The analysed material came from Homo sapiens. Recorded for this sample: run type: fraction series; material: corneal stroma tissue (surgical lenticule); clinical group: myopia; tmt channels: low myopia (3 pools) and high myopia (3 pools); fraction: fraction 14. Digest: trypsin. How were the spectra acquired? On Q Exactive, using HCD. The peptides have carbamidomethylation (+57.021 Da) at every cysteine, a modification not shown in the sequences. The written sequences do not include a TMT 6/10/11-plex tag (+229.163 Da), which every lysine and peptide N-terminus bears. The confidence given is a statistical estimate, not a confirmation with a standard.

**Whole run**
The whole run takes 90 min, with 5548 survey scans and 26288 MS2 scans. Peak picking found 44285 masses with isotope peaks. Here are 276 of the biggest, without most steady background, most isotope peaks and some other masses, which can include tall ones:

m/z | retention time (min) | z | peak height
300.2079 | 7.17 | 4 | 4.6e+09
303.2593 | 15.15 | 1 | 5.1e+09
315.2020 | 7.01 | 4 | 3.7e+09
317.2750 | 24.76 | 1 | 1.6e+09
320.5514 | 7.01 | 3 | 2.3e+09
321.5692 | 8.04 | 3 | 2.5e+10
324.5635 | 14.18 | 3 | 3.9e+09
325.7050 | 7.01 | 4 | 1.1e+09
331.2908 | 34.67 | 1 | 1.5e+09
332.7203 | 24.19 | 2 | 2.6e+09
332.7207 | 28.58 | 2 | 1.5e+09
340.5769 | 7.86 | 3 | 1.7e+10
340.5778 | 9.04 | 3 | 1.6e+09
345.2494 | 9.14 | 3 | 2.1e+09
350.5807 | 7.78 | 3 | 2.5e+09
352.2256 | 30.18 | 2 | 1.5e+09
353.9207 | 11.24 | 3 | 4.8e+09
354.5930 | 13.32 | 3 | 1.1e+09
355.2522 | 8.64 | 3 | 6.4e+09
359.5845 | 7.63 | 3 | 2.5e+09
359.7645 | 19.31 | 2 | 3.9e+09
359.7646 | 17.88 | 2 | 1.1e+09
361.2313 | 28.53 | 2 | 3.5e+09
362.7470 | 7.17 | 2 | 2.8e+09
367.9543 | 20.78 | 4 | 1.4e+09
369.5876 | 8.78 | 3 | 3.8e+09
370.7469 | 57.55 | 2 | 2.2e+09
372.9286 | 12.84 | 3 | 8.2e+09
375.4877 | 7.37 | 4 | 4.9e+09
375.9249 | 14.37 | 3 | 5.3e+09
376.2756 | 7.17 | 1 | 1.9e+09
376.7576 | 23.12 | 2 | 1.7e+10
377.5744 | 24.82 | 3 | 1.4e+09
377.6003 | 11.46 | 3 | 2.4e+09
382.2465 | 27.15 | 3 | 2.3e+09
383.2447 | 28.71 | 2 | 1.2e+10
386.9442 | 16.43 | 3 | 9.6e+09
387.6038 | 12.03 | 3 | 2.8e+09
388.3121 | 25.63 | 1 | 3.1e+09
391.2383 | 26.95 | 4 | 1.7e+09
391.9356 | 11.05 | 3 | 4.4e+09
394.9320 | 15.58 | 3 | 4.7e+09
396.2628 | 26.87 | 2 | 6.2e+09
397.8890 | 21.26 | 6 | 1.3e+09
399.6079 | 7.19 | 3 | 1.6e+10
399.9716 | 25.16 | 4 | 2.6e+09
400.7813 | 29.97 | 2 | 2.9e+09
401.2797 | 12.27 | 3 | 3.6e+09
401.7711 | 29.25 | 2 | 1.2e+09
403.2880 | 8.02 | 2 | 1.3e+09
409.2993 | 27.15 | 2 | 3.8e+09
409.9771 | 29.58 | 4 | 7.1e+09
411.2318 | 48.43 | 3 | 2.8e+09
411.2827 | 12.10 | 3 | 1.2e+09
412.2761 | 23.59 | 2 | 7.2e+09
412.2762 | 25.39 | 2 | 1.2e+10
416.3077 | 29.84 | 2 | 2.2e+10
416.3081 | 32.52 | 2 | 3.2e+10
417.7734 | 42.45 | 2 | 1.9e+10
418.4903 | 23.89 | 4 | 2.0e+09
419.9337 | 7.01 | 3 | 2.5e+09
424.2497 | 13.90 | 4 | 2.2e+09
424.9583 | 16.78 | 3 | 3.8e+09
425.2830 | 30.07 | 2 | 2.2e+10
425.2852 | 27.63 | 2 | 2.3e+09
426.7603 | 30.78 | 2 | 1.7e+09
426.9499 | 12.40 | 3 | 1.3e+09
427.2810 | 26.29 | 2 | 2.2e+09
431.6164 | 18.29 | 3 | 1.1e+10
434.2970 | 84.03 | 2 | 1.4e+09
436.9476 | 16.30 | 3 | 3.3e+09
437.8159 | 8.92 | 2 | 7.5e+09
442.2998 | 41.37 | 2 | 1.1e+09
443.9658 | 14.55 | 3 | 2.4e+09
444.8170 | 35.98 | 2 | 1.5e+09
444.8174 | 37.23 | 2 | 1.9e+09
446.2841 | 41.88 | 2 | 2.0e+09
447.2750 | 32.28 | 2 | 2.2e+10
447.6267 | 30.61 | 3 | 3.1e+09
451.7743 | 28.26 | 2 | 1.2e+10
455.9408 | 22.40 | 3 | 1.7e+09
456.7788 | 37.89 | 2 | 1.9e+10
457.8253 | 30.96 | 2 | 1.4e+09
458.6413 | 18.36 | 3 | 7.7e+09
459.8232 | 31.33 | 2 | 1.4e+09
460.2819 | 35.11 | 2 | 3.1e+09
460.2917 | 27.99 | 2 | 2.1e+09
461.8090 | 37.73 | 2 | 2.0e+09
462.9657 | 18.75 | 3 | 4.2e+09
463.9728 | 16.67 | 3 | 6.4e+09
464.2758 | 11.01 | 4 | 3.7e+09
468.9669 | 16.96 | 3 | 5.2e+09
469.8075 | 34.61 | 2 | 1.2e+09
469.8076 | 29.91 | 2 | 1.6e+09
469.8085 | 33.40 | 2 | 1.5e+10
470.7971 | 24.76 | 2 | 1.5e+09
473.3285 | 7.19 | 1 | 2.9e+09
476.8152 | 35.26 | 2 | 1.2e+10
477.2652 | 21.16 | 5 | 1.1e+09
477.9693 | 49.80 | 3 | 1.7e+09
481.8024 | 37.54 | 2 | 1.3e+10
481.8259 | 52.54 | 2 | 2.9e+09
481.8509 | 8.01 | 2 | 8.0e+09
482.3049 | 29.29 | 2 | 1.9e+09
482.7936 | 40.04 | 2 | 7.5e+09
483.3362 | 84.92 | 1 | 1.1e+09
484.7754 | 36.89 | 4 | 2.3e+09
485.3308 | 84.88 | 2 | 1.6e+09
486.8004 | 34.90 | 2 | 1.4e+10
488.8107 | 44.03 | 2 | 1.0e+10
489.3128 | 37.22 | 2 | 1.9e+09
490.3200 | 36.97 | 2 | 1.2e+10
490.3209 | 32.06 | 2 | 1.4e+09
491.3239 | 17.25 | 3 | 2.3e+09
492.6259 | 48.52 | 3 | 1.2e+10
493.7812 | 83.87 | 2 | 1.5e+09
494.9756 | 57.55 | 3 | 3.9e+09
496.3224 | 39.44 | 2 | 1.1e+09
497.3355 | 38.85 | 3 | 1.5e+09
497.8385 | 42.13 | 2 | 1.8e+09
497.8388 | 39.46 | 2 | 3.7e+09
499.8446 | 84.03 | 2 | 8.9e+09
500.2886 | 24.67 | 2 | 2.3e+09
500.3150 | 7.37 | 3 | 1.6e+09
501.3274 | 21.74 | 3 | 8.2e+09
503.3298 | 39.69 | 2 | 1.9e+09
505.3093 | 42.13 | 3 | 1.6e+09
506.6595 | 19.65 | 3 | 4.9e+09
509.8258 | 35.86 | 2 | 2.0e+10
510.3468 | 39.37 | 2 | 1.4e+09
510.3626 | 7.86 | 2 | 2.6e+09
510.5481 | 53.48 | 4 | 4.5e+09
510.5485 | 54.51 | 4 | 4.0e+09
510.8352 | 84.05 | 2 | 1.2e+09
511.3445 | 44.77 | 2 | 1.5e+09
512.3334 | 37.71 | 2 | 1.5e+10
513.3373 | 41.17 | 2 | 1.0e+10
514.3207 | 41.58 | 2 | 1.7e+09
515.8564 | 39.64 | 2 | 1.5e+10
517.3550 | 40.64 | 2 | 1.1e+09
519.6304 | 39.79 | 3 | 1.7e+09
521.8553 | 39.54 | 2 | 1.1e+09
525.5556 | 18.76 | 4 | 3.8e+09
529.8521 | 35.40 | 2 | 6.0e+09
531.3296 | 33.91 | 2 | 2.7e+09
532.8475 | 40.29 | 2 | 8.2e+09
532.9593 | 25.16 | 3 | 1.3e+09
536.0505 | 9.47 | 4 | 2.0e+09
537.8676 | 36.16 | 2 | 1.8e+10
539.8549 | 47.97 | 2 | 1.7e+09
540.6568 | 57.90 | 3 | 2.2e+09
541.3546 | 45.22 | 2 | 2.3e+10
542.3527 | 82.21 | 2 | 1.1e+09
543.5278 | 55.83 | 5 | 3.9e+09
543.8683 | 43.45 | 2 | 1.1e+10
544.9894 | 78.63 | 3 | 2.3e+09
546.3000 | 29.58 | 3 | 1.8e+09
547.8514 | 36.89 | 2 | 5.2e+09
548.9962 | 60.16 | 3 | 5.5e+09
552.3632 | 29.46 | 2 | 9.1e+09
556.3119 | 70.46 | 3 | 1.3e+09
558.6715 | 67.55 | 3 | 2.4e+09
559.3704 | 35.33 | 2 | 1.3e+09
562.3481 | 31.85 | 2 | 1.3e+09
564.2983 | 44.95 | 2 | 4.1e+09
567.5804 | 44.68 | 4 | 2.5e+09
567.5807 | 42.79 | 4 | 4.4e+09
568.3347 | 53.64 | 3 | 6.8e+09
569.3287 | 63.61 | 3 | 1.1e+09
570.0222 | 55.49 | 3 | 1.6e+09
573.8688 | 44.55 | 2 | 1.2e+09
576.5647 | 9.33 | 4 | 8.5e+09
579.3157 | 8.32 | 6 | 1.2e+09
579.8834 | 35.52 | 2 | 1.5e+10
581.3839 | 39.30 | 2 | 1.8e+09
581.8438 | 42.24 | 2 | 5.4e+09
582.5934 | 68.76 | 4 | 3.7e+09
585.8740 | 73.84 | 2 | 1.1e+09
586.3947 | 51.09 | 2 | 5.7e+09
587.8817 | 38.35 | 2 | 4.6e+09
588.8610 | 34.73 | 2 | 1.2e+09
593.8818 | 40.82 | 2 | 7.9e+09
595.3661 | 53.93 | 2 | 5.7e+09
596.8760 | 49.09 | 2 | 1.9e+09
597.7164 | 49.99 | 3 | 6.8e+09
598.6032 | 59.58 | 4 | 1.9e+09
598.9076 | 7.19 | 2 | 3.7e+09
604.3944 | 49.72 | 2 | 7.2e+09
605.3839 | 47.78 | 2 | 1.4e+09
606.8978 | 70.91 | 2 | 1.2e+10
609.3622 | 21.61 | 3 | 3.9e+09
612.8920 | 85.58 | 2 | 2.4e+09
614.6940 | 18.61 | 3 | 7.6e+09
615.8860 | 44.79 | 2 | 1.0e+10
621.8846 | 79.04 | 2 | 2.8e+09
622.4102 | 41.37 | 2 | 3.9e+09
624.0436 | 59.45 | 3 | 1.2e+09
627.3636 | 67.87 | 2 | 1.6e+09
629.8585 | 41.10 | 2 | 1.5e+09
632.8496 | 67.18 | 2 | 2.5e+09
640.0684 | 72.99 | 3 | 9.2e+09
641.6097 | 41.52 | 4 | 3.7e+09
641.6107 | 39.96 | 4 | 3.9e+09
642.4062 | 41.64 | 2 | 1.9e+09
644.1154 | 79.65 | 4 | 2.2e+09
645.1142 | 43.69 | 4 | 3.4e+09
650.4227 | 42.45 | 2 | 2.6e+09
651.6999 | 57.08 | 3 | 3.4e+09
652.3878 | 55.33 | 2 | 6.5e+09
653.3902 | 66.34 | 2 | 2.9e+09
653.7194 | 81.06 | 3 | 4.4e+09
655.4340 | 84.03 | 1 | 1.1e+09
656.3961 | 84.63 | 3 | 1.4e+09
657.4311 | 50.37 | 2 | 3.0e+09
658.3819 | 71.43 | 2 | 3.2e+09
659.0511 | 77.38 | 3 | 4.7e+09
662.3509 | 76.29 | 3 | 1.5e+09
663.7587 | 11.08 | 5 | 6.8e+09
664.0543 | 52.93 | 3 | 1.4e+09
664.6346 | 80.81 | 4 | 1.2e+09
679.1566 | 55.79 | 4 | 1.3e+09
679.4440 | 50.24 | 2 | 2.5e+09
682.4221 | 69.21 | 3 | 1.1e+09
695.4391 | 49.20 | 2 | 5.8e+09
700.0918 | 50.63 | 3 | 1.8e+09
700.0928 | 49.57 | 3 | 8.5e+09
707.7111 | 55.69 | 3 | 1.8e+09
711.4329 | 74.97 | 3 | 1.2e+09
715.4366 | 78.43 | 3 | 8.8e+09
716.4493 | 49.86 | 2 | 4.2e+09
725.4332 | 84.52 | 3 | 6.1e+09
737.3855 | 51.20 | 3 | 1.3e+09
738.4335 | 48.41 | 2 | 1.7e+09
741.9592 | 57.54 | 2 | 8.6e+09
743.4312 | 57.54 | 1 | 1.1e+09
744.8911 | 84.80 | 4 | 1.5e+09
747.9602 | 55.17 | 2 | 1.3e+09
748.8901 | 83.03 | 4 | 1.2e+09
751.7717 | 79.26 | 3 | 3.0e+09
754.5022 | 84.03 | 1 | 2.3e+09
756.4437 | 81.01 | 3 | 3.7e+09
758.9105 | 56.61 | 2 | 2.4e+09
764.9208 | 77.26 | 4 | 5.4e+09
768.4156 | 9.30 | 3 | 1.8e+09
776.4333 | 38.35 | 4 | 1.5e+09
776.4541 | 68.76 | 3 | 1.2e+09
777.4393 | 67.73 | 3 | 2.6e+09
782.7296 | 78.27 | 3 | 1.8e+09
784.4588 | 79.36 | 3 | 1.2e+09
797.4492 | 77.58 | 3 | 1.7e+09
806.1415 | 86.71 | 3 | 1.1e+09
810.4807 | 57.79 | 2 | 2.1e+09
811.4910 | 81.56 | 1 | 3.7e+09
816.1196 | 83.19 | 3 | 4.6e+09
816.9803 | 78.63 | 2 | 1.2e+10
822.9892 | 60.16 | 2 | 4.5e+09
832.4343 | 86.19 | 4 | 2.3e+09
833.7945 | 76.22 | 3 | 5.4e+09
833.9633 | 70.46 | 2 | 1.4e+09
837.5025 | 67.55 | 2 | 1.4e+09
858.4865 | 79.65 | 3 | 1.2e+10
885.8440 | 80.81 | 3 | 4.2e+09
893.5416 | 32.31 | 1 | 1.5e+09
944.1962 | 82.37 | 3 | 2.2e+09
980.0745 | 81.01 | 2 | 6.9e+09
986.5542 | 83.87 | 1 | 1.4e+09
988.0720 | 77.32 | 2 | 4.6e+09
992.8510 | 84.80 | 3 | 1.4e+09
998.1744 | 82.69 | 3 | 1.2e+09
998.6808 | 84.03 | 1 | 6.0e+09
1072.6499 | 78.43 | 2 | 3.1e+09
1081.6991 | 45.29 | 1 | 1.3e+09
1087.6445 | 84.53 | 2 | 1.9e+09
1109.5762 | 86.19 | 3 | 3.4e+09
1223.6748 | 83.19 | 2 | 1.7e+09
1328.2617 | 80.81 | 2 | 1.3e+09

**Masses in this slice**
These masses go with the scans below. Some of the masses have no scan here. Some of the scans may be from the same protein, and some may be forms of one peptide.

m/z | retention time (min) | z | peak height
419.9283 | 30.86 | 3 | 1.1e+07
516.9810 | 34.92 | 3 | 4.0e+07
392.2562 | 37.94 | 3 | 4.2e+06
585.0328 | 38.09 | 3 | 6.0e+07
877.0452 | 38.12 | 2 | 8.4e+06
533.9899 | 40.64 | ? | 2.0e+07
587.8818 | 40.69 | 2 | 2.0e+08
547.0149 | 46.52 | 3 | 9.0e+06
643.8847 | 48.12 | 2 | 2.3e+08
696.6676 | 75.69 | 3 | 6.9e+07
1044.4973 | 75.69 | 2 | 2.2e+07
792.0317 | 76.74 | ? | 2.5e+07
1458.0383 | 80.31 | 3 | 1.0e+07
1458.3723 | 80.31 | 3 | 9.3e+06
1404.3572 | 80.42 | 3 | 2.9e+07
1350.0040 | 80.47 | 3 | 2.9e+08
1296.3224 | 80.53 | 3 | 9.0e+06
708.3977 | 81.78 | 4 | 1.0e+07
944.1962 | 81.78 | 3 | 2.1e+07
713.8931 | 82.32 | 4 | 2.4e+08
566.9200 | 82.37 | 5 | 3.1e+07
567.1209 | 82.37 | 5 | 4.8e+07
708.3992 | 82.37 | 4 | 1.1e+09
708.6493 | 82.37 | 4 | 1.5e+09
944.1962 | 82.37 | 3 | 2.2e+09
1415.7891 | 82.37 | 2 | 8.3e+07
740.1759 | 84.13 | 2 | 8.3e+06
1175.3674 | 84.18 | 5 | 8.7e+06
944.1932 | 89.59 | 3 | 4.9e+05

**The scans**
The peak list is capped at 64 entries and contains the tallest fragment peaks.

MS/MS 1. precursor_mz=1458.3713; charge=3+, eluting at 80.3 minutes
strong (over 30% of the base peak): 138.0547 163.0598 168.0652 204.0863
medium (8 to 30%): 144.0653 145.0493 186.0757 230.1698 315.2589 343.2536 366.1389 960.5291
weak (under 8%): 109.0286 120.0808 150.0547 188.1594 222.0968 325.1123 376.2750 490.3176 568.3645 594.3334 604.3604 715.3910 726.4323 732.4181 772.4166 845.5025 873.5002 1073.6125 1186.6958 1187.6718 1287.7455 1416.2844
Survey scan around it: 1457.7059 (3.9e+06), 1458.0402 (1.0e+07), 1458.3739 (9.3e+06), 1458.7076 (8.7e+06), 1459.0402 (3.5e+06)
Matches: no peptide assigned

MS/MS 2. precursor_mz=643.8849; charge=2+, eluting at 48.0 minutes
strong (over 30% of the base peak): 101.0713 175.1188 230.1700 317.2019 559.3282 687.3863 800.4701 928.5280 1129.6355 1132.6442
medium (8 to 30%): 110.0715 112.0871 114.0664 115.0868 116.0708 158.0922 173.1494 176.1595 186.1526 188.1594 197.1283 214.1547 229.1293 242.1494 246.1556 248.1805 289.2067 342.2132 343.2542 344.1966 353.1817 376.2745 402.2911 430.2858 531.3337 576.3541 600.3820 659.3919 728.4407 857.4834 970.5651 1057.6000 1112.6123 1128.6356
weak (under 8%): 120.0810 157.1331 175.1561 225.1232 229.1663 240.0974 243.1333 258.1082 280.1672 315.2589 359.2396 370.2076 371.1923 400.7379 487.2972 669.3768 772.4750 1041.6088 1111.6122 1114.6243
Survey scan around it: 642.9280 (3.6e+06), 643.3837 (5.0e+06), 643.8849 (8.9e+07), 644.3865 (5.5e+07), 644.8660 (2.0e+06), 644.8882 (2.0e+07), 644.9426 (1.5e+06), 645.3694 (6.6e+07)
Matches:
* SLEQLQLAR - 99%
Protein: Keratocan (KERA, O60938)
Peak identities: imm(Q) (101.07), imm(R-NH3) (112.09), y1-NH3+ (158.09), y1+ (175.12), int(QL-CO) (214.15), int(LE-H2O) (225.12), y2-NH3+ (229.13), cleaved tag (230.17), int(EQ-H2O) (240.10), int(QL) (242.15), int(LE) (243.13), y2+ (246.16), int(EQ) (258.11), a1+ (289.21), b1+ (317.20), y3-NH3+ (342.21), int(LEQ-H2O) (353.18), y3+ (359.24), int(QLQ) (370.21), int(LEQ) (371.19), a2+ (402.29), b2+ (430.29), y4+ (487.30), a3+ (531.33), b3+ (559.33), y5+ (600.38), a4+ (659.39), b4-H2O+ (669.38), b4+ (687.39), y6+ (728.44), a5+ (772.48), b5+ (800.47), y7+ (857.48), b6+ (928.53), y8+ (970.57), b7+ (1041.61)

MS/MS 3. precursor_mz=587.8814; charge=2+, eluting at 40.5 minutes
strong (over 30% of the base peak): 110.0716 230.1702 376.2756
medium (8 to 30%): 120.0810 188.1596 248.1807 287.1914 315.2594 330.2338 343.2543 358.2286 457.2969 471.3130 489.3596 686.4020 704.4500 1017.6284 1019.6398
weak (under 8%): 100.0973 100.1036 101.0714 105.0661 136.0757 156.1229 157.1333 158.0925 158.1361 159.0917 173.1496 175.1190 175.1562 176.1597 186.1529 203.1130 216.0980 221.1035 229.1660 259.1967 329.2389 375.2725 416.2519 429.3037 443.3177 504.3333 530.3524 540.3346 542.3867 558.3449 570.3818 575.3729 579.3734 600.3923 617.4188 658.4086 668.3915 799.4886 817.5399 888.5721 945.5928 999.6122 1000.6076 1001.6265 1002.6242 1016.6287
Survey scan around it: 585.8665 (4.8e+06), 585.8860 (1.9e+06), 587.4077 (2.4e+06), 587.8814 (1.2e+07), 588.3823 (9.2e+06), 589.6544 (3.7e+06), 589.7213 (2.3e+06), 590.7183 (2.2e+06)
Matches:
* GALSQLK - 99%
Protein: Keratocan (KERA, O60938)
Peak identities: imm(Q) (101.07), cleaved tag (230.17), a1+ (259.20), b1+ (287.19), a2+ (330.23), b2+ (358.23), y1+ (376.28), a3+ (443.32), b3+ (471.31), y2+ (489.36), a4+ (530.35), b4-H2O+ (540.33), b4+ (558.34), prec-NH3++ (579.37), y3-NH3+ (600.39), y3+ (617.42), a5+ (658.41), b5-H2O+ (668.39), b5+ (686.40), y4+ (704.45), b6+ (799.49), y5+ (817.54), y6+ (888.57)

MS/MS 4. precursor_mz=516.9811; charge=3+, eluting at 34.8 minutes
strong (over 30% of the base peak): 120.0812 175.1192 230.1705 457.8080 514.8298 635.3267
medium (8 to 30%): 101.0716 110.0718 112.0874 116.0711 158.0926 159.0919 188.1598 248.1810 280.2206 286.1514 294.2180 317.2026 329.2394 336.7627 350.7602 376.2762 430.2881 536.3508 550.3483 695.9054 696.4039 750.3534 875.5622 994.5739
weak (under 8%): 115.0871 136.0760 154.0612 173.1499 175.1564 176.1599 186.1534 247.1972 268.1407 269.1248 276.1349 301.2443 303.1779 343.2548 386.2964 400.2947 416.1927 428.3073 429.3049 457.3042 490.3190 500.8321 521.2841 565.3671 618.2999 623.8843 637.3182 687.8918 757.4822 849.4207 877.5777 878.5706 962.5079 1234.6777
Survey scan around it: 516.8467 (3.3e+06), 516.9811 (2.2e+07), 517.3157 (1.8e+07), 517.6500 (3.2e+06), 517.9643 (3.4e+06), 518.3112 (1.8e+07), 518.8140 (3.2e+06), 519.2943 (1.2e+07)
Matches:
* KLVDNAFQR - 99%
Protein: Keratocan (KERA, O60938)
Peak identities: imm(Q) (101.07), imm(R-NH3) (112.09), imm(F) (120.08), y1-NH3+ (158.09), y1+ (175.12), cleaved tag (230.17), int(FQ) (276.13), y2-NH3+ (286.15), b1++ (294.22), y2+ (303.18), b2++ (350.76), b3++ (400.29), b4++ (457.81), b5++ (514.83), y4+ (521.28), b6++ (550.35), y5-NH3+ (618.30), b7++ (623.88), y5+ (635.33), y6+ (750.35), y7+ (849.42), y8+ (962.51)

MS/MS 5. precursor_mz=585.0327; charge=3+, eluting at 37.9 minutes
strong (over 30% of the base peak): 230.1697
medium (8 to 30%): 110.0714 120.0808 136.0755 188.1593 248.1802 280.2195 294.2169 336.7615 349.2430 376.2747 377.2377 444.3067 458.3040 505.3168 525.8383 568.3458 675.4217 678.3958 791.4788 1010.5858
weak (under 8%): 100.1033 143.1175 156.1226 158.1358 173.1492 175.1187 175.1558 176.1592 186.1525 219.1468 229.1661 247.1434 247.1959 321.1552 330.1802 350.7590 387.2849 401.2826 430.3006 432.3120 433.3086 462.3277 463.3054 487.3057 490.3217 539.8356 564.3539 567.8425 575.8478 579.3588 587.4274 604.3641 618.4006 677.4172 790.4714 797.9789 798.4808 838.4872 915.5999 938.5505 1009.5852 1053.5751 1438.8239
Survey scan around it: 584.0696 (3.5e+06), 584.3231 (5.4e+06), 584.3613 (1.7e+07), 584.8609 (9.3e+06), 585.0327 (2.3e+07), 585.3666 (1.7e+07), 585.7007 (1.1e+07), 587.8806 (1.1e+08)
Matches:
* KITNYGIEK - 99%
Protein: Keratocan (KERA, O60938)
Peak identities: imm(Y) (136.08), cleaved tag (230.17), b1++ (294.22), b2++ (350.76), y1+ (376.27), b3++ (401.28), b4++ (458.30), y2-H2O+ (487.31), y2+ (505.32), b5++ (539.84), b6++ (568.35), prec-NH3+++ (579.36), b1+ (587.43), y3+ (618.40), y4+ (675.42), y5+ (838.49), b4+ (915.60), y7+ (1053.58)

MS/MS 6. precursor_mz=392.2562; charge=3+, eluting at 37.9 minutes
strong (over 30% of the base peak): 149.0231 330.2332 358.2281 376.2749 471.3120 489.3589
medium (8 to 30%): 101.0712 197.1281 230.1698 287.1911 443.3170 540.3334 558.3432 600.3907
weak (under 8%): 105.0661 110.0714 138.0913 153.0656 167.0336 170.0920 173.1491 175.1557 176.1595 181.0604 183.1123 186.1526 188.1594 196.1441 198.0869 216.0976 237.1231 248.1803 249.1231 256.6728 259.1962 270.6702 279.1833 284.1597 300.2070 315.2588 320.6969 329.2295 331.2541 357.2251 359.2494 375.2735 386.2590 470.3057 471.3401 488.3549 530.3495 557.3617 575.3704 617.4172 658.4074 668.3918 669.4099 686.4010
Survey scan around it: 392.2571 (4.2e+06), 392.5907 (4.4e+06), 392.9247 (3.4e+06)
Same neutral mass as scan 3, at another charge, but 3 min earlier. The peaks in common include that scan's b1+, b2+, b3+, b4+, b5+, y1+, y2+ and y3+.
Matches:
* GALSQLK - 99%
Protein: Keratocan (KERA, O60938)
Peak identities: imm(Q) (101.07), int(SQ-H2O) (198.09), int(SQ) (216.10), cleaved tag (230.17), a1+ (259.20), b1+ (287.19), a2+ (330.23), b2+ (358.23), y1-NH3+ (359.25), y1+ (376.27), a3+ (443.32), b3+ (471.31), y2+ (489.36), a4+ (530.35), b4-H2O+ (540.33), b4+ (558.34), y3-NH3+ (600.39), y3+ (617.42), a5+ (658.41), b5-H2O+ (668.39), b5+ (686.40)

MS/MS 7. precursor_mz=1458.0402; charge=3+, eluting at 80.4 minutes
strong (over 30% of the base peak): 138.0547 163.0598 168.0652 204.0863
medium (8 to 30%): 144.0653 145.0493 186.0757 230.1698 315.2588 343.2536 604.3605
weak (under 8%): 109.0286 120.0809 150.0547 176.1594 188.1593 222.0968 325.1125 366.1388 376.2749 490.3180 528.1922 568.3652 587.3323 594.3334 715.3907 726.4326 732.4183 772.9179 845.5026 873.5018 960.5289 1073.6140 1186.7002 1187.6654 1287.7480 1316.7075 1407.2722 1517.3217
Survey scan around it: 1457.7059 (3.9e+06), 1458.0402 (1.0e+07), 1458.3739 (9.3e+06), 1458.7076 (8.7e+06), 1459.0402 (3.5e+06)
Matches: unassigned

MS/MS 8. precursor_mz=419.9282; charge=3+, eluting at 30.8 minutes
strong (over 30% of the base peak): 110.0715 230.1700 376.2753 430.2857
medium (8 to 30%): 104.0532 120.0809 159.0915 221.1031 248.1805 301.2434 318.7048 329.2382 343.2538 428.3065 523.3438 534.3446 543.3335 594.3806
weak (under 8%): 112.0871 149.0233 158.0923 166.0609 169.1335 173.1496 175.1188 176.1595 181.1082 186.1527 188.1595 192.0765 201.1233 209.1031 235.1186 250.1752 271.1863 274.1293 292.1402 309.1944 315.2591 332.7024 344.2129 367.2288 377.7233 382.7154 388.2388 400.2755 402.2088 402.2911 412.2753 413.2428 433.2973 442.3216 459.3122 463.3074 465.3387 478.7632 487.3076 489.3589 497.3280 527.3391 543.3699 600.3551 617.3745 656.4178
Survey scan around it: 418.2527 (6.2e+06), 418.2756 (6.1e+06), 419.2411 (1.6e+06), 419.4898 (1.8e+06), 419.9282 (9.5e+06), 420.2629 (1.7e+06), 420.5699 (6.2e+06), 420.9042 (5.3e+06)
Matches:
* LSPHAFK - 99%
Protein: Trans-Golgi network integral membrane protein 2 (TGOLN2, O43493)
Peak identities: imm(H) (110.07), imm(F) (120.08), int(HA-CO) (181.11), int(HA) (209.10), cleaved tag (230.17), int(PH) (235.12), a1+ (315.26), b4++ (332.70), b1+ (343.25), y1+ (376.28), a2+ (402.29), b2-H2O+ (412.28), b2+ (430.29), y2+ (523.34), b3+ (527.34), y3+ (594.38)

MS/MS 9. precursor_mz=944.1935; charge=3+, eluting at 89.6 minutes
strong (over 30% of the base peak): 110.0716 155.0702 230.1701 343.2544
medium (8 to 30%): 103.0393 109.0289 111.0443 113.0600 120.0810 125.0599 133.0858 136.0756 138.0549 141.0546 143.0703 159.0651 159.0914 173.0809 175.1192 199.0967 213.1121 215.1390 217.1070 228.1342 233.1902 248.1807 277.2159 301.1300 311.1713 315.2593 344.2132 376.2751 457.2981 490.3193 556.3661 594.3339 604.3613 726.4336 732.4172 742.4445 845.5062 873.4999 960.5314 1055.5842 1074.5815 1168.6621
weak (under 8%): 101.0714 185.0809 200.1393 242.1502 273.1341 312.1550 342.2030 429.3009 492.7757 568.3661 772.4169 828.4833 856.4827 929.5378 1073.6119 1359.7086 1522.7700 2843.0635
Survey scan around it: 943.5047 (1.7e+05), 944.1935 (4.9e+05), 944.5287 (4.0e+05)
Matches:
* IPQGTFSNLENLTLLDLQNNK - 99%
Protein: Keratocan (KERA, O60938)
Peak identities: imm(Q) (101.07), imm(F) (120.08), cleaved tag (230.17), a1+ (315.26), int(LLD) (342.20), b1+ (343.25), y1+ (376.28), y2+ (490.32), b3+ (568.37), y3+ (604.36), b5+ (726.43), y4+ (732.42), y5-NH3+ (828.48), y5+ (845.51), b6-NH3+ (856.48), b6+ (873.50), b7+ (960.53), y7+ (1073.61), b8+ (1074.58)

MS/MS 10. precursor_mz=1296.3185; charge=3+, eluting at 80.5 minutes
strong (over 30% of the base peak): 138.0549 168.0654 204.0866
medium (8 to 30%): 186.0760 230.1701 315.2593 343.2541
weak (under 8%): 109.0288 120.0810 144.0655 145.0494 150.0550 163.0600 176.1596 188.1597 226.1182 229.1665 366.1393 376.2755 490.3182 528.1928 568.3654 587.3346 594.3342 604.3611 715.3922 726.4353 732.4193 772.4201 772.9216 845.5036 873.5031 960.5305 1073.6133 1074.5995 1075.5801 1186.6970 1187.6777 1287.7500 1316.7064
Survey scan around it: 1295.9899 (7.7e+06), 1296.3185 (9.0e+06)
Matches: no peptide assigned

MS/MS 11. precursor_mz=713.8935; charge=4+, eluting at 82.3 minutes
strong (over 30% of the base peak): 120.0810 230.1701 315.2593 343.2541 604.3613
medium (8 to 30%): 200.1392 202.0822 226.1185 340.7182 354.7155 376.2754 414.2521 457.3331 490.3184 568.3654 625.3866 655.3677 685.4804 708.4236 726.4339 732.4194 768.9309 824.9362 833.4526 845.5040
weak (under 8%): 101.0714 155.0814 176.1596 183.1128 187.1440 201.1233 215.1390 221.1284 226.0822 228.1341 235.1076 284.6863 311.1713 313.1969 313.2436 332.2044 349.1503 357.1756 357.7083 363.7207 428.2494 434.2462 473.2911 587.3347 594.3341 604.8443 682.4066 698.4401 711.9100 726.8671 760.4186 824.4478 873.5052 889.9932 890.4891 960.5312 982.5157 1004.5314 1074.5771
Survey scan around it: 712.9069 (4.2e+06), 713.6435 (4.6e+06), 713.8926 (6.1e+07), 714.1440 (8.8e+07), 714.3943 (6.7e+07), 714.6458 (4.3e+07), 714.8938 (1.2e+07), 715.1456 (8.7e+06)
Compared with scan 9, this peptide measures about 21.99 Da heavier. The peaks in common include scan 9's b6+, b7+, b8+, y1+, y2+, y3+, y4+ and y5+.
Matches:
* IPQGTFSNLENLTLLDLQNNK with a sodium ion in place of a proton (+21.982 Da) (unlocalised) - 90%
Protein: Keratocan (KERA, O60938)
Peak identities: imm(Q) (101.07), imm(F) (120.08), int(LT-CO) (187.14), int(NL-CO) (200.14), int(SN) (202.08), int(LT) (215.14), int(PQ) (226.12), int(NL) (228.13), cleaved tag (230.17), int(FS) (235.11), a1+ (315.26), b1+ (343.25), int(FSN) (349.15), int(NLE) (357.18), y1+ (376.28), y2-NH3+ (473.29), y2+ (490.32), b3+ (568.37), y3-NH3+ (587.33), y3+ (604.36), y8++ (604.84), b4+ (625.39), y9++ (655.37), a5+ (698.44), b5-H2O+ (708.42), y10++ (711.91), b5+ (726.43), y4+ (732.42), y11-NH3++ (760.42), y11++ (768.93), y12-H2O++ (824.45), y12-NH3++ (824.94), y12++ (833.45), y5+ (845.50), b6+ (873.51), y13++ (889.99), y13++ iso1 (890.49), b7+ (960.53), y6+ (982.52), b8+ (1074.58)

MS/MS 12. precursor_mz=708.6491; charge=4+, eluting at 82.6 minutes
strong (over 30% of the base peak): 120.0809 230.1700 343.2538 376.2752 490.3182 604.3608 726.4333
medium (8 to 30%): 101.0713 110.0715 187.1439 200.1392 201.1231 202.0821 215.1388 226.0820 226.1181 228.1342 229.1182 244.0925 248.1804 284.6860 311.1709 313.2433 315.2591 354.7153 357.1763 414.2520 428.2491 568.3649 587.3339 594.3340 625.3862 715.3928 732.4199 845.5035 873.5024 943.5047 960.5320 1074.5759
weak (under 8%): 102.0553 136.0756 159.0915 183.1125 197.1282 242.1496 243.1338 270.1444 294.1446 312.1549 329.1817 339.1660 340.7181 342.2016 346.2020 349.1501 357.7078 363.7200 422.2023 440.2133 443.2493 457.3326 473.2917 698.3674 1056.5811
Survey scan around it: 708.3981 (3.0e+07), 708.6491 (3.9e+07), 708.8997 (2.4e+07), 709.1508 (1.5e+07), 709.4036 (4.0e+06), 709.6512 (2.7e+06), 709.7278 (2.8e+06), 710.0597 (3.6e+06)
Matches:
* IPQGTFSNLENLTLLDLQNNK as its M+1 isotope - 98%
Protein: Keratocan (KERA, O60938)
Peak identities: imm(Q) (101.07), imm(E) (102.06), imm(F) (120.08), int(LT-CO) (187.14), int(LT-H2O) (197.13), int(NL-CO) (200.14), int(LD-CO) (201.12), int(SN) (202.08), int(LT) (215.14), int(EN-H2O) (226.08), int(PQ) (226.12), int(NL) (228.13), int(LD) (229.12), cleaved tag (230.17), int(LQ) (242.15), int(LE) (243.13), int(EN) (244.09), int(NLT-H2O) (311.17), a1+ (315.26), int(NLT) (329.18), int(NLE-H2O) (339.17), int(LLD) (342.20), b1+ (343.25), int(FSN) (349.15), int(NLE) (357.18), y1+ (376.28), int(TLLD) (443.25), y2-NH3+ (473.29), y2+ (490.32), b3+ (568.36), y3-NH3+ (587.33), y3+ (604.36), b4+ (625.39), y4-NH3+ (715.39), b5+ (726.43), y4+ (732.42), y5+ (845.50), b6+ (873.50), b7-NH3+ (943.50), b7+ (960.53), b8+ (1074.58)

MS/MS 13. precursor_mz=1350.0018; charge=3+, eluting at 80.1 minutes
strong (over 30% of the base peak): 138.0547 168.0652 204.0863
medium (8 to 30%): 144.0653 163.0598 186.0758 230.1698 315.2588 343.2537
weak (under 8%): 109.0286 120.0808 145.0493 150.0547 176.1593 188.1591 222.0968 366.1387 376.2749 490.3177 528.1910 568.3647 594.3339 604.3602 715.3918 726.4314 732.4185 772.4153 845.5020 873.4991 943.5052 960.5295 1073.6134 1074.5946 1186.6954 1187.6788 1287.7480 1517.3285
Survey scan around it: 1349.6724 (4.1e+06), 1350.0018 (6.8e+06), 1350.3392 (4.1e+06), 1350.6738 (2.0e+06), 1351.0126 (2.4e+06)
Matches: unidentified

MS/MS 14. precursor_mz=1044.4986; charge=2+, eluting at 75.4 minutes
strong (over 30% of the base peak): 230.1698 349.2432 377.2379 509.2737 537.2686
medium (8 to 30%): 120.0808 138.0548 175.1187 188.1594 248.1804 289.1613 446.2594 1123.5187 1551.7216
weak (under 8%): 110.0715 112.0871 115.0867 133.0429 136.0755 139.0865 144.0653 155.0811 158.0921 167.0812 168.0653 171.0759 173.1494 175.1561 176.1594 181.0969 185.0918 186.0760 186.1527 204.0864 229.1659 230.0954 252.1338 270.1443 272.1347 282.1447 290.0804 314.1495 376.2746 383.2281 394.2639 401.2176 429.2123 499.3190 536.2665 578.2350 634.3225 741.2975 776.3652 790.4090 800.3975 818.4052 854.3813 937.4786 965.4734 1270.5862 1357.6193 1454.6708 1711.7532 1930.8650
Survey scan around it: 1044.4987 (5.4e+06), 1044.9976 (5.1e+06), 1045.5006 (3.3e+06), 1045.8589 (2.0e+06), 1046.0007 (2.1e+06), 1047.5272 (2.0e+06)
Matches:
* FCPPSFPTALYCENR - 99%
Protein: Keratocan (KERA, O60938)
Peak identities: imm(R-NH3) (112.09), imm(F) (120.08), imm(C(cam)) (133.04), imm(Y) (136.08), y1-NH3+ (158.09), int(PS-H2O) (167.08), y1+ (175.12), int(PS) (185.09), cleaved tag (230.17), int(PTA-H2O) (252.13), int(PTA) (270.14), y2-NH3+ (272.13), int(PPS) (282.14), y2+ (289.16), int(CE) (290.08), a1+ (349.24), b1+ (377.24), int(PTAL) (383.23), int(PPSF) (429.21), a2+ (509.27), b2+ (537.27), y4+ (578.24), b3+ (634.32), y5+ (741.30), y13++ (776.37), a5+ (790.41), b5-H2O+ (800.40), b5+ (818.41), y6+ (854.38), a6+ (937.48), b6+ (965.47), y9+ (1123.52), y10+ (1270.59), y11+ (1357.62), y12+ (1454.67), y13+ (1551.72), y14+ (1711.75)

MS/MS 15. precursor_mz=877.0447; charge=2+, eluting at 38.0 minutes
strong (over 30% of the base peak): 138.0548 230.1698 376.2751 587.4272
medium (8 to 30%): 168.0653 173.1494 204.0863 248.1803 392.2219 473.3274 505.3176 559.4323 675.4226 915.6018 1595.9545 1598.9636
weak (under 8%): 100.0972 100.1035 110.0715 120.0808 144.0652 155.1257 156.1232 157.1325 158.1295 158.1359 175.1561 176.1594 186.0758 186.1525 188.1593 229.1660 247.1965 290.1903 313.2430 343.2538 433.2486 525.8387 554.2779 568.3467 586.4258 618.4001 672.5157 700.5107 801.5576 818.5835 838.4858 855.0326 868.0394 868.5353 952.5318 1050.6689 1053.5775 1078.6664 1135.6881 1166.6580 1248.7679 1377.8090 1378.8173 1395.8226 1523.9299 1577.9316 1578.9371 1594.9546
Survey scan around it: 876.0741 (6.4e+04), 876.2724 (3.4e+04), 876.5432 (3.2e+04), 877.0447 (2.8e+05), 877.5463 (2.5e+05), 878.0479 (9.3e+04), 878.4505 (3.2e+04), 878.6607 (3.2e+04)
Same neutral mass as scan 5, at another charge and at about the same time. Recurring here: scan 5's b4+, b6++, y1+, y2+, y3+, y4+, y5+ and y7+.
Matches:
* KITNYGIEK - 99%
Protein: Keratocan (KERA, O60938)
Peak identities: cleaved tag (230.17), y1+ (376.28), y2+ (505.32), a1+ (559.43), b6++ (568.35), b1+ (587.43), y3+ (618.40), a2+ (672.52), y4+ (675.42), b2+ (700.51), b3+ (801.56), y5+ (838.49), prec-H2O++ (868.04), prec-NH3++ (868.54), b4+ (915.60), y6+ (952.53), a5+ (1050.67), y7+ (1053.58), b5+ (1078.67), b6+ (1135.69), y8+ (1166.66), b7+ (1248.77), b8+ (1377.81), b8+ iso1 (1378.82)

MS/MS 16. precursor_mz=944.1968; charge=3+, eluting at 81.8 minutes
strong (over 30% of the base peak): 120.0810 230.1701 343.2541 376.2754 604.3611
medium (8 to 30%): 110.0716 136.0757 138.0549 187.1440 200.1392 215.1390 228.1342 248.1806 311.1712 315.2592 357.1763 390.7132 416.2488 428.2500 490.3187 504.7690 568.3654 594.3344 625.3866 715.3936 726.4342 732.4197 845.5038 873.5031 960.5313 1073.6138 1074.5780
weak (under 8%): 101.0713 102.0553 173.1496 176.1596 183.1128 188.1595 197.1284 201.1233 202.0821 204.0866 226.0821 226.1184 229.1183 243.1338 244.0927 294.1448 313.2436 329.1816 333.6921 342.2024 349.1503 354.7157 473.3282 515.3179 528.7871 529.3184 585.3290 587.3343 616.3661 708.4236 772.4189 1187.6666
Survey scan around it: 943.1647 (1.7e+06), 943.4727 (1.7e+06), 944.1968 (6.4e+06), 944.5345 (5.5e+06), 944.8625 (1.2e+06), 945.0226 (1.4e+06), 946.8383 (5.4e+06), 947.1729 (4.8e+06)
Same precursor as scan 9, but 8 min earlier. Recurring here: scan 9's b7+, b8+, y1+, y2+, y3+, y4+, y5+ and y7+.
Matches:
* IPQGTFSNLENLTLLDLQNNK - 99%
Protein: Keratocan (KERA, O60938)
Peak identities: imm(Q) (101.07), imm(E) (102.06), imm(F) (120.08), int(LT-CO) (187.14), int(LT-H2O) (197.13), int(NL-CO) (200.14), int(LD-CO) (201.12), int(SN) (202.08), int(LT) (215.14), int(EN-H2O) (226.08), int(PQ) (226.12), int(NL) (228.13), int(LD) (229.12), cleaved tag (230.17), int(LE) (243.13), int(EN) (244.09), int(NLT-H2O) (311.17), a1+ (315.26), int(NLT) (329.18), int(LLD) (342.20), b1+ (343.25), int(FSN) (349.15), int(NLE) (357.18), y1+ (376.28), y2+ (490.32), b3+ (568.37), y3-NH3+ (587.33), y3+ (604.36), b4+ (625.39), b5-H2O+ (708.42), y4-NH3+ (715.39), b5+ (726.43), y4+ (732.42), y5+ (845.50), b6+ (873.50), b7+ (960.53), y7+ (1073.61), b8+ (1074.58), b9+ (1187.67)

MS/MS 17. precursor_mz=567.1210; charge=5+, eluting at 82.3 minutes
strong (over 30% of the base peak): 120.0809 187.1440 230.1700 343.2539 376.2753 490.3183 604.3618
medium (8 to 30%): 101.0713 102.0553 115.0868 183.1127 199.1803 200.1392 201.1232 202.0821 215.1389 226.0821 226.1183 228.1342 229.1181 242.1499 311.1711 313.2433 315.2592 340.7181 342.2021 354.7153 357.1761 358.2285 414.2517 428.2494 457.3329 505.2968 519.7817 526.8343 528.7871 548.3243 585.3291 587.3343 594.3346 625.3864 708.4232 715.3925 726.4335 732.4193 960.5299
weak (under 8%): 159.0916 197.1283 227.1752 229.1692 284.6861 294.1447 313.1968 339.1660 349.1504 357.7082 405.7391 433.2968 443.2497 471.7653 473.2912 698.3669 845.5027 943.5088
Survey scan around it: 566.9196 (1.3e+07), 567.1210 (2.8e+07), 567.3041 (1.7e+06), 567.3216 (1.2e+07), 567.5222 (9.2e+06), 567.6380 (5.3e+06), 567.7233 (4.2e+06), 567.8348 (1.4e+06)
Matches:
* IPQGTFSNLENLTLLDLQNNK as its M+1 isotope - 90%
Protein: Keratocan (KERA, O60938)
Peak identities: imm(Q) (101.07), imm(E) (102.06), imm(F) (120.08), int(LT-CO) (187.14), int(LT-H2O) (197.13), int(LL-CO) (199.18), int(NL-CO) (200.14), int(LD-CO) (201.12), int(SN) (202.08), int(LT) (215.14), int(PQ) (226.12), int(LL) (227.18), int(NL) (228.13), int(LD) (229.12), cleaved tag (230.17), int(LQ) (242.15), a1+ (315.26), int(NLE-H2O) (339.17), int(LLD) (342.20), b1+ (343.25), int(FSN) (349.15), int(NLE) (357.18), y1+ (376.28), int(TLLD) (443.25), y6-H2O++ (471.77), y2-NH3+ (473.29), y2+ (490.32), y3-NH3+ (587.33), y3+ (604.36), b4+ (625.39), b5-H2O+ (708.42), y4-NH3+ (715.39), b5+ (726.43), y4+ (732.42), y5+ (845.50), b7-NH3+ (943.51), b7+ (960.53)

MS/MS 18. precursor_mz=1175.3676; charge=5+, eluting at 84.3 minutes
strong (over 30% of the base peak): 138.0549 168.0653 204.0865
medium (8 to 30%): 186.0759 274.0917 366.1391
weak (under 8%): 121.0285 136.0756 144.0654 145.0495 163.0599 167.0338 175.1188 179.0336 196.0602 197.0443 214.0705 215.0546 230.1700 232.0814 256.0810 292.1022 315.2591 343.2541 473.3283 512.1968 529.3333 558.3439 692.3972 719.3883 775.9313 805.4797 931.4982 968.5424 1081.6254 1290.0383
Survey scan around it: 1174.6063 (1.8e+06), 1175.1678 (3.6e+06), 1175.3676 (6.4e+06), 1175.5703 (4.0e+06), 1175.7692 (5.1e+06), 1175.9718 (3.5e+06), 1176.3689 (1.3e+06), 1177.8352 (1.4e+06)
Matches: unassigned

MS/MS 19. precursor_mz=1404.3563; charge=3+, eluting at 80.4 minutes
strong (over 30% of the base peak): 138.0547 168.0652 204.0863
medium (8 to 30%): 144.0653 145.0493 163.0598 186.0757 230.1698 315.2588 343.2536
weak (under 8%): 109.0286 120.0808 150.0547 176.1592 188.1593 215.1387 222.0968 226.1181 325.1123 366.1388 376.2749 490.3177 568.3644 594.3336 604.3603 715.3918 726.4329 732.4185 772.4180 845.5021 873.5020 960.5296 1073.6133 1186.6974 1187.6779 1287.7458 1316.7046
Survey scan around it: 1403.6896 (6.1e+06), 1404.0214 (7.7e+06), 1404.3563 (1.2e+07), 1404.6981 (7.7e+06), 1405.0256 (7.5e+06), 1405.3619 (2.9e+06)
Matches: not identified

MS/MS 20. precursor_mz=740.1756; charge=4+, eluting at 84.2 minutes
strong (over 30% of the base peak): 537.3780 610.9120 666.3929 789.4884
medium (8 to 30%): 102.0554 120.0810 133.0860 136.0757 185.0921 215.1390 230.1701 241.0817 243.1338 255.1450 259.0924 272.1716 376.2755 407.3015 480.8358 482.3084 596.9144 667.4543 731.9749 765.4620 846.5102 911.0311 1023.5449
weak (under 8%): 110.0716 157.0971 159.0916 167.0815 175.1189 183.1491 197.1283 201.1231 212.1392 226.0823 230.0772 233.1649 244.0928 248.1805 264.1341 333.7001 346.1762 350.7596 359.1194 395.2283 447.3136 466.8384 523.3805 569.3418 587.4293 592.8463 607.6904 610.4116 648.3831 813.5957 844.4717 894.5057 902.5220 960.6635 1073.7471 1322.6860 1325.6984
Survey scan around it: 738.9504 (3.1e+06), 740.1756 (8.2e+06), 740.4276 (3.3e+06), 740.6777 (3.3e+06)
Matches:
* KLLFLFLEDNELEEVPSPLPR as its M+1 isotope - 99%
Protein: Keratocan (KERA, O60938)
Peak identities: imm(E) (102.06), imm(F) (120.08), int(PS-CO) (157.10), int(PS-H2O) (167.08), y1+ (175.12), int(PS) (185.09), int(VP) (197.13), int(LE-CO) (215.14), int(NE-H2O) (226.08), int(DN) (230.08), cleaved tag (230.17), int(EE-H2O) (241.08), int(LE) (243.13), int(NE) (244.09), y2-NH3+ (255.15), int(EE) (259.09), y2+ (272.17), y6++ (333.70), b2++ (350.76), int(EDN) (359.12), int(PSPL) (395.23), b3++ (407.30), b4++ (480.84), y4+ (482.31), b5++ (537.38), y5+ (569.34), b1+ (587.43), b6++ (610.91), y6-H2O+ (648.38), y6+ (666.39), b7++ (667.45), b8++ (731.97), y7+ (765.46), b9++ (789.49), b3+ (813.60), b10++ (846.51), y8+ (894.51), b11-NH3++ (902.52), b11++ (911.03), b4+ (960.66), y9+ (1023.54), b5+ (1073.75)

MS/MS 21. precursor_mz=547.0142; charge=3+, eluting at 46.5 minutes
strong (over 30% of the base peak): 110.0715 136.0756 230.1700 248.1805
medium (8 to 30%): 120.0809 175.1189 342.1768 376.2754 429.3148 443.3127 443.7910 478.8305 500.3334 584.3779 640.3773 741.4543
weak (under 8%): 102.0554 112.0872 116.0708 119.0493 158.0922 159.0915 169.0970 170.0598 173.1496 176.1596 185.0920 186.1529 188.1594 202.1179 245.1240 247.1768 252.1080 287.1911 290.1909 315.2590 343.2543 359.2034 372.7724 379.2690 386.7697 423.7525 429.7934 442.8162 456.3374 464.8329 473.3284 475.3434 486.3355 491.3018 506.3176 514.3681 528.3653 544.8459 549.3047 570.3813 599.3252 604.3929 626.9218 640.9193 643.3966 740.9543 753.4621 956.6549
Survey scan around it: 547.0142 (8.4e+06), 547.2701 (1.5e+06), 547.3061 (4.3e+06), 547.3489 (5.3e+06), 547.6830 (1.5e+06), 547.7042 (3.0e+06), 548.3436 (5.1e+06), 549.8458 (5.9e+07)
Matches:
* GLKEIPAIPSR - 99%
Protein: Keratocan (KERA, O60938)
Peak identities: imm(E) (102.06), imm(R-NH3) (112.09), y1-NH3+ (158.09), y1+ (175.12), cleaved tag (230.17), y2-NH3+ (245.12), b1+ (287.19), y3-NH3+ (342.18), y3+ (359.20), b3++ (379.27), b4++ (443.79), b5++ (500.33), b7++ (584.38), y6+ (640.38), b8++ (640.92), y7+ (753.46)

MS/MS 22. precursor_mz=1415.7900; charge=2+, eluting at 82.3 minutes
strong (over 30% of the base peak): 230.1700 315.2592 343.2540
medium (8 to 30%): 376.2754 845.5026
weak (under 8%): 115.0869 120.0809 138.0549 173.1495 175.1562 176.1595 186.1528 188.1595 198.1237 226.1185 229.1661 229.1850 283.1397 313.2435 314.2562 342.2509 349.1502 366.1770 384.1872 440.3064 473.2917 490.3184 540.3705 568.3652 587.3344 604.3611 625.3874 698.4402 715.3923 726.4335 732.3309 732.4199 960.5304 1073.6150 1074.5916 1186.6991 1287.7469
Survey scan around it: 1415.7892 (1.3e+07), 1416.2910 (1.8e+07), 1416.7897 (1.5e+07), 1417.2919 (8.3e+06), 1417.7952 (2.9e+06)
The same neutral mass as scan 16, in a different charge state. Shared peaks include scan 16's b5+, b7+, y1+, y2+, y3+, y4+, y5+ and y7+.
Matches:
* IPQGTFSNLENLTLLDLQNNK - 99%
Protein: Keratocan (KERA, O60938)
Peak identities: imm(F) (120.08), int(PQ-CO) (198.12), int(PQ) (226.12), cleaved tag (230.17), int(PQG) (283.14), a1+ (315.26), b1+ (343.25), int(FSN) (349.15), y1+ (376.28), int(PQGT) (384.19), b2+ (440.31), y2-NH3+ (473.29), y2+ (490.32), a3+ (540.37), b3+ (568.37), y3-NH3+ (587.33), y3+ (604.36), b4+ (625.39), a5+ (698.44), y4-NH3+ (715.39), b5+ (726.43), y4+ (732.42), y5+ (845.50), b7+ (960.53), y7+ (1073.62), y8+ (1186.70), y9+ (1287.75)

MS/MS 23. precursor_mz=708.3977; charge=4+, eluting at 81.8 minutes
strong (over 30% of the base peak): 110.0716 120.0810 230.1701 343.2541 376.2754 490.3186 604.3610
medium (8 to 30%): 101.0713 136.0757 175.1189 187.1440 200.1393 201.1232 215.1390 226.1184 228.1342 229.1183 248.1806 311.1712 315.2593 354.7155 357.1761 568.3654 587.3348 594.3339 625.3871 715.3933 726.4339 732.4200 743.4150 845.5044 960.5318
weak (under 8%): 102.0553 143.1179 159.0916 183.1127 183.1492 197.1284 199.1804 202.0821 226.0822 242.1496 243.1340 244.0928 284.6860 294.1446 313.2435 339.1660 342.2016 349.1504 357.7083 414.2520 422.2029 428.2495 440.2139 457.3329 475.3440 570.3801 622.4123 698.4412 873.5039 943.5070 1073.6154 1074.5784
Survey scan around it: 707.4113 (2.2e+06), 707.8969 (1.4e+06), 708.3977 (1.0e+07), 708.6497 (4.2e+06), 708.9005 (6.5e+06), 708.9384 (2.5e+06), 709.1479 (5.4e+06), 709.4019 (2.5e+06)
The same neutral mass as scan 9, in a different charge state, but 8 min earlier. The peaks in common include that scan's b7+, b8+, y1+, y2+, y3+, y4+, y5+ and y7+.
Matches:
* IPQGTFSNLENLTLLDLQNNK - 99%
Protein: Keratocan (KERA, O60938)
Peak identities: imm(Q) (101.07), imm(E) (102.06), imm(F) (120.08), int(LT-CO) (187.14), int(LT-H2O) (197.13), int(NL-CO) (200.14), int(LD-CO) (201.12), int(SN) (202.08), int(LT) (215.14), int(EN-H2O) (226.08), int(PQ) (226.12), int(NL) (228.13), int(LD) (229.12), cleaved tag (230.17), int(LQ) (242.15), int(LE) (243.13), int(EN) (244.09), a1+ (315.26), int(NLE-H2O) (339.17), int(LLD) (342.20), b1+ (343.25), int(FSN) (349.15), int(NLE) (357.18), y1+ (376.28), y2+ (490.32), b3+ (568.37), y3-NH3+ (587.33), y3+ (604.36), b4+ (625.39), a5+ (698.44), y4-NH3+ (715.39), b5+ (726.43), y4+ (732.42), y5+ (845.50), b6+ (873.50), b7-NH3+ (943.51), b7+ (960.53), y7+ (1073.62), b8+ (1074.58)

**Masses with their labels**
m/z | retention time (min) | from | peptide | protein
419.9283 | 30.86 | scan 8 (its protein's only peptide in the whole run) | LSPHAFK | TGOLN2 (rests on one peptide)
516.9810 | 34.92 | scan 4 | KLVDNAFQR | KERA
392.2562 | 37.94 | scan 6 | GALSQLK | KERA
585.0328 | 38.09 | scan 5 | KITNYGIEK | KERA
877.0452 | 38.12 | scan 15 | KITNYGIEK | KERA
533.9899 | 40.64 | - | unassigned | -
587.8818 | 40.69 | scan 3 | GALSQLK | KERA
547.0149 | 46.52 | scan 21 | GLKEIPAIPSR | KERA
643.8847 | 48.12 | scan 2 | SLEQLQLAR | KERA
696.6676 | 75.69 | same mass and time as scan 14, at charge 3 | FCPPSFPTALYCENR | KERA
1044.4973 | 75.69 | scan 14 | FCPPSFPTALYCENR | KERA
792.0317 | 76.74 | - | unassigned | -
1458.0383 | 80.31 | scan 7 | unassigned | -
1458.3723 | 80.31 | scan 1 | unassigned | -
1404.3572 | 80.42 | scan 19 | unassigned | -
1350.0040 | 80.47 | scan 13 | unassigned | -
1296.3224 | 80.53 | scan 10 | unassigned | -
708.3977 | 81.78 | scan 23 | IPQGTFSNLENLTLLDLQNNK | KERA
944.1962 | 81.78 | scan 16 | IPQGTFSNLENLTLLDLQNNK | KERA
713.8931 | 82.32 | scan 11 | IPQGTFSNLENLTLLDLQNNK with a sodium ion in place of a proton (+21.982 Da) (unlocalised) | KERA
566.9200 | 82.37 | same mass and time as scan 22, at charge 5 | IPQGTFSNLENLTLLDLQNNK | KERA
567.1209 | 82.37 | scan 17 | IPQGTFSNLENLTLLDLQNNK as its M+1 isotope | KERA
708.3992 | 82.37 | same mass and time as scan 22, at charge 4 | IPQGTFSNLENLTLLDLQNNK | KERA
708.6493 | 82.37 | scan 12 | IPQGTFSNLENLTLLDLQNNK as its M+1 isotope | KERA
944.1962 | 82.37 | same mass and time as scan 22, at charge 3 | IPQGTFSNLENLTLLDLQNNK | KERA
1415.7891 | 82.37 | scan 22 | IPQGTFSNLENLTLLDLQNNK | KERA
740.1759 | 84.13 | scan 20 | KLLFLFLEDNELEEVPSPLPR as its M+1 isotope | KERA
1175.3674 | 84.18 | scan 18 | unassigned | -
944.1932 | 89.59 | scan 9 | IPQGTFSNLENLTLLDLQNNK | KERA

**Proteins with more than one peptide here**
- Scans 2, 3, 4, 5, 6, 9, 11, 12, 14, 15, 16, 17, 20, 21, 22 and 23: 8 peptides of Keratocan (KERA, O60938). These scans cover residues 47-72, 106-151 and 157-185 of its 352 residues.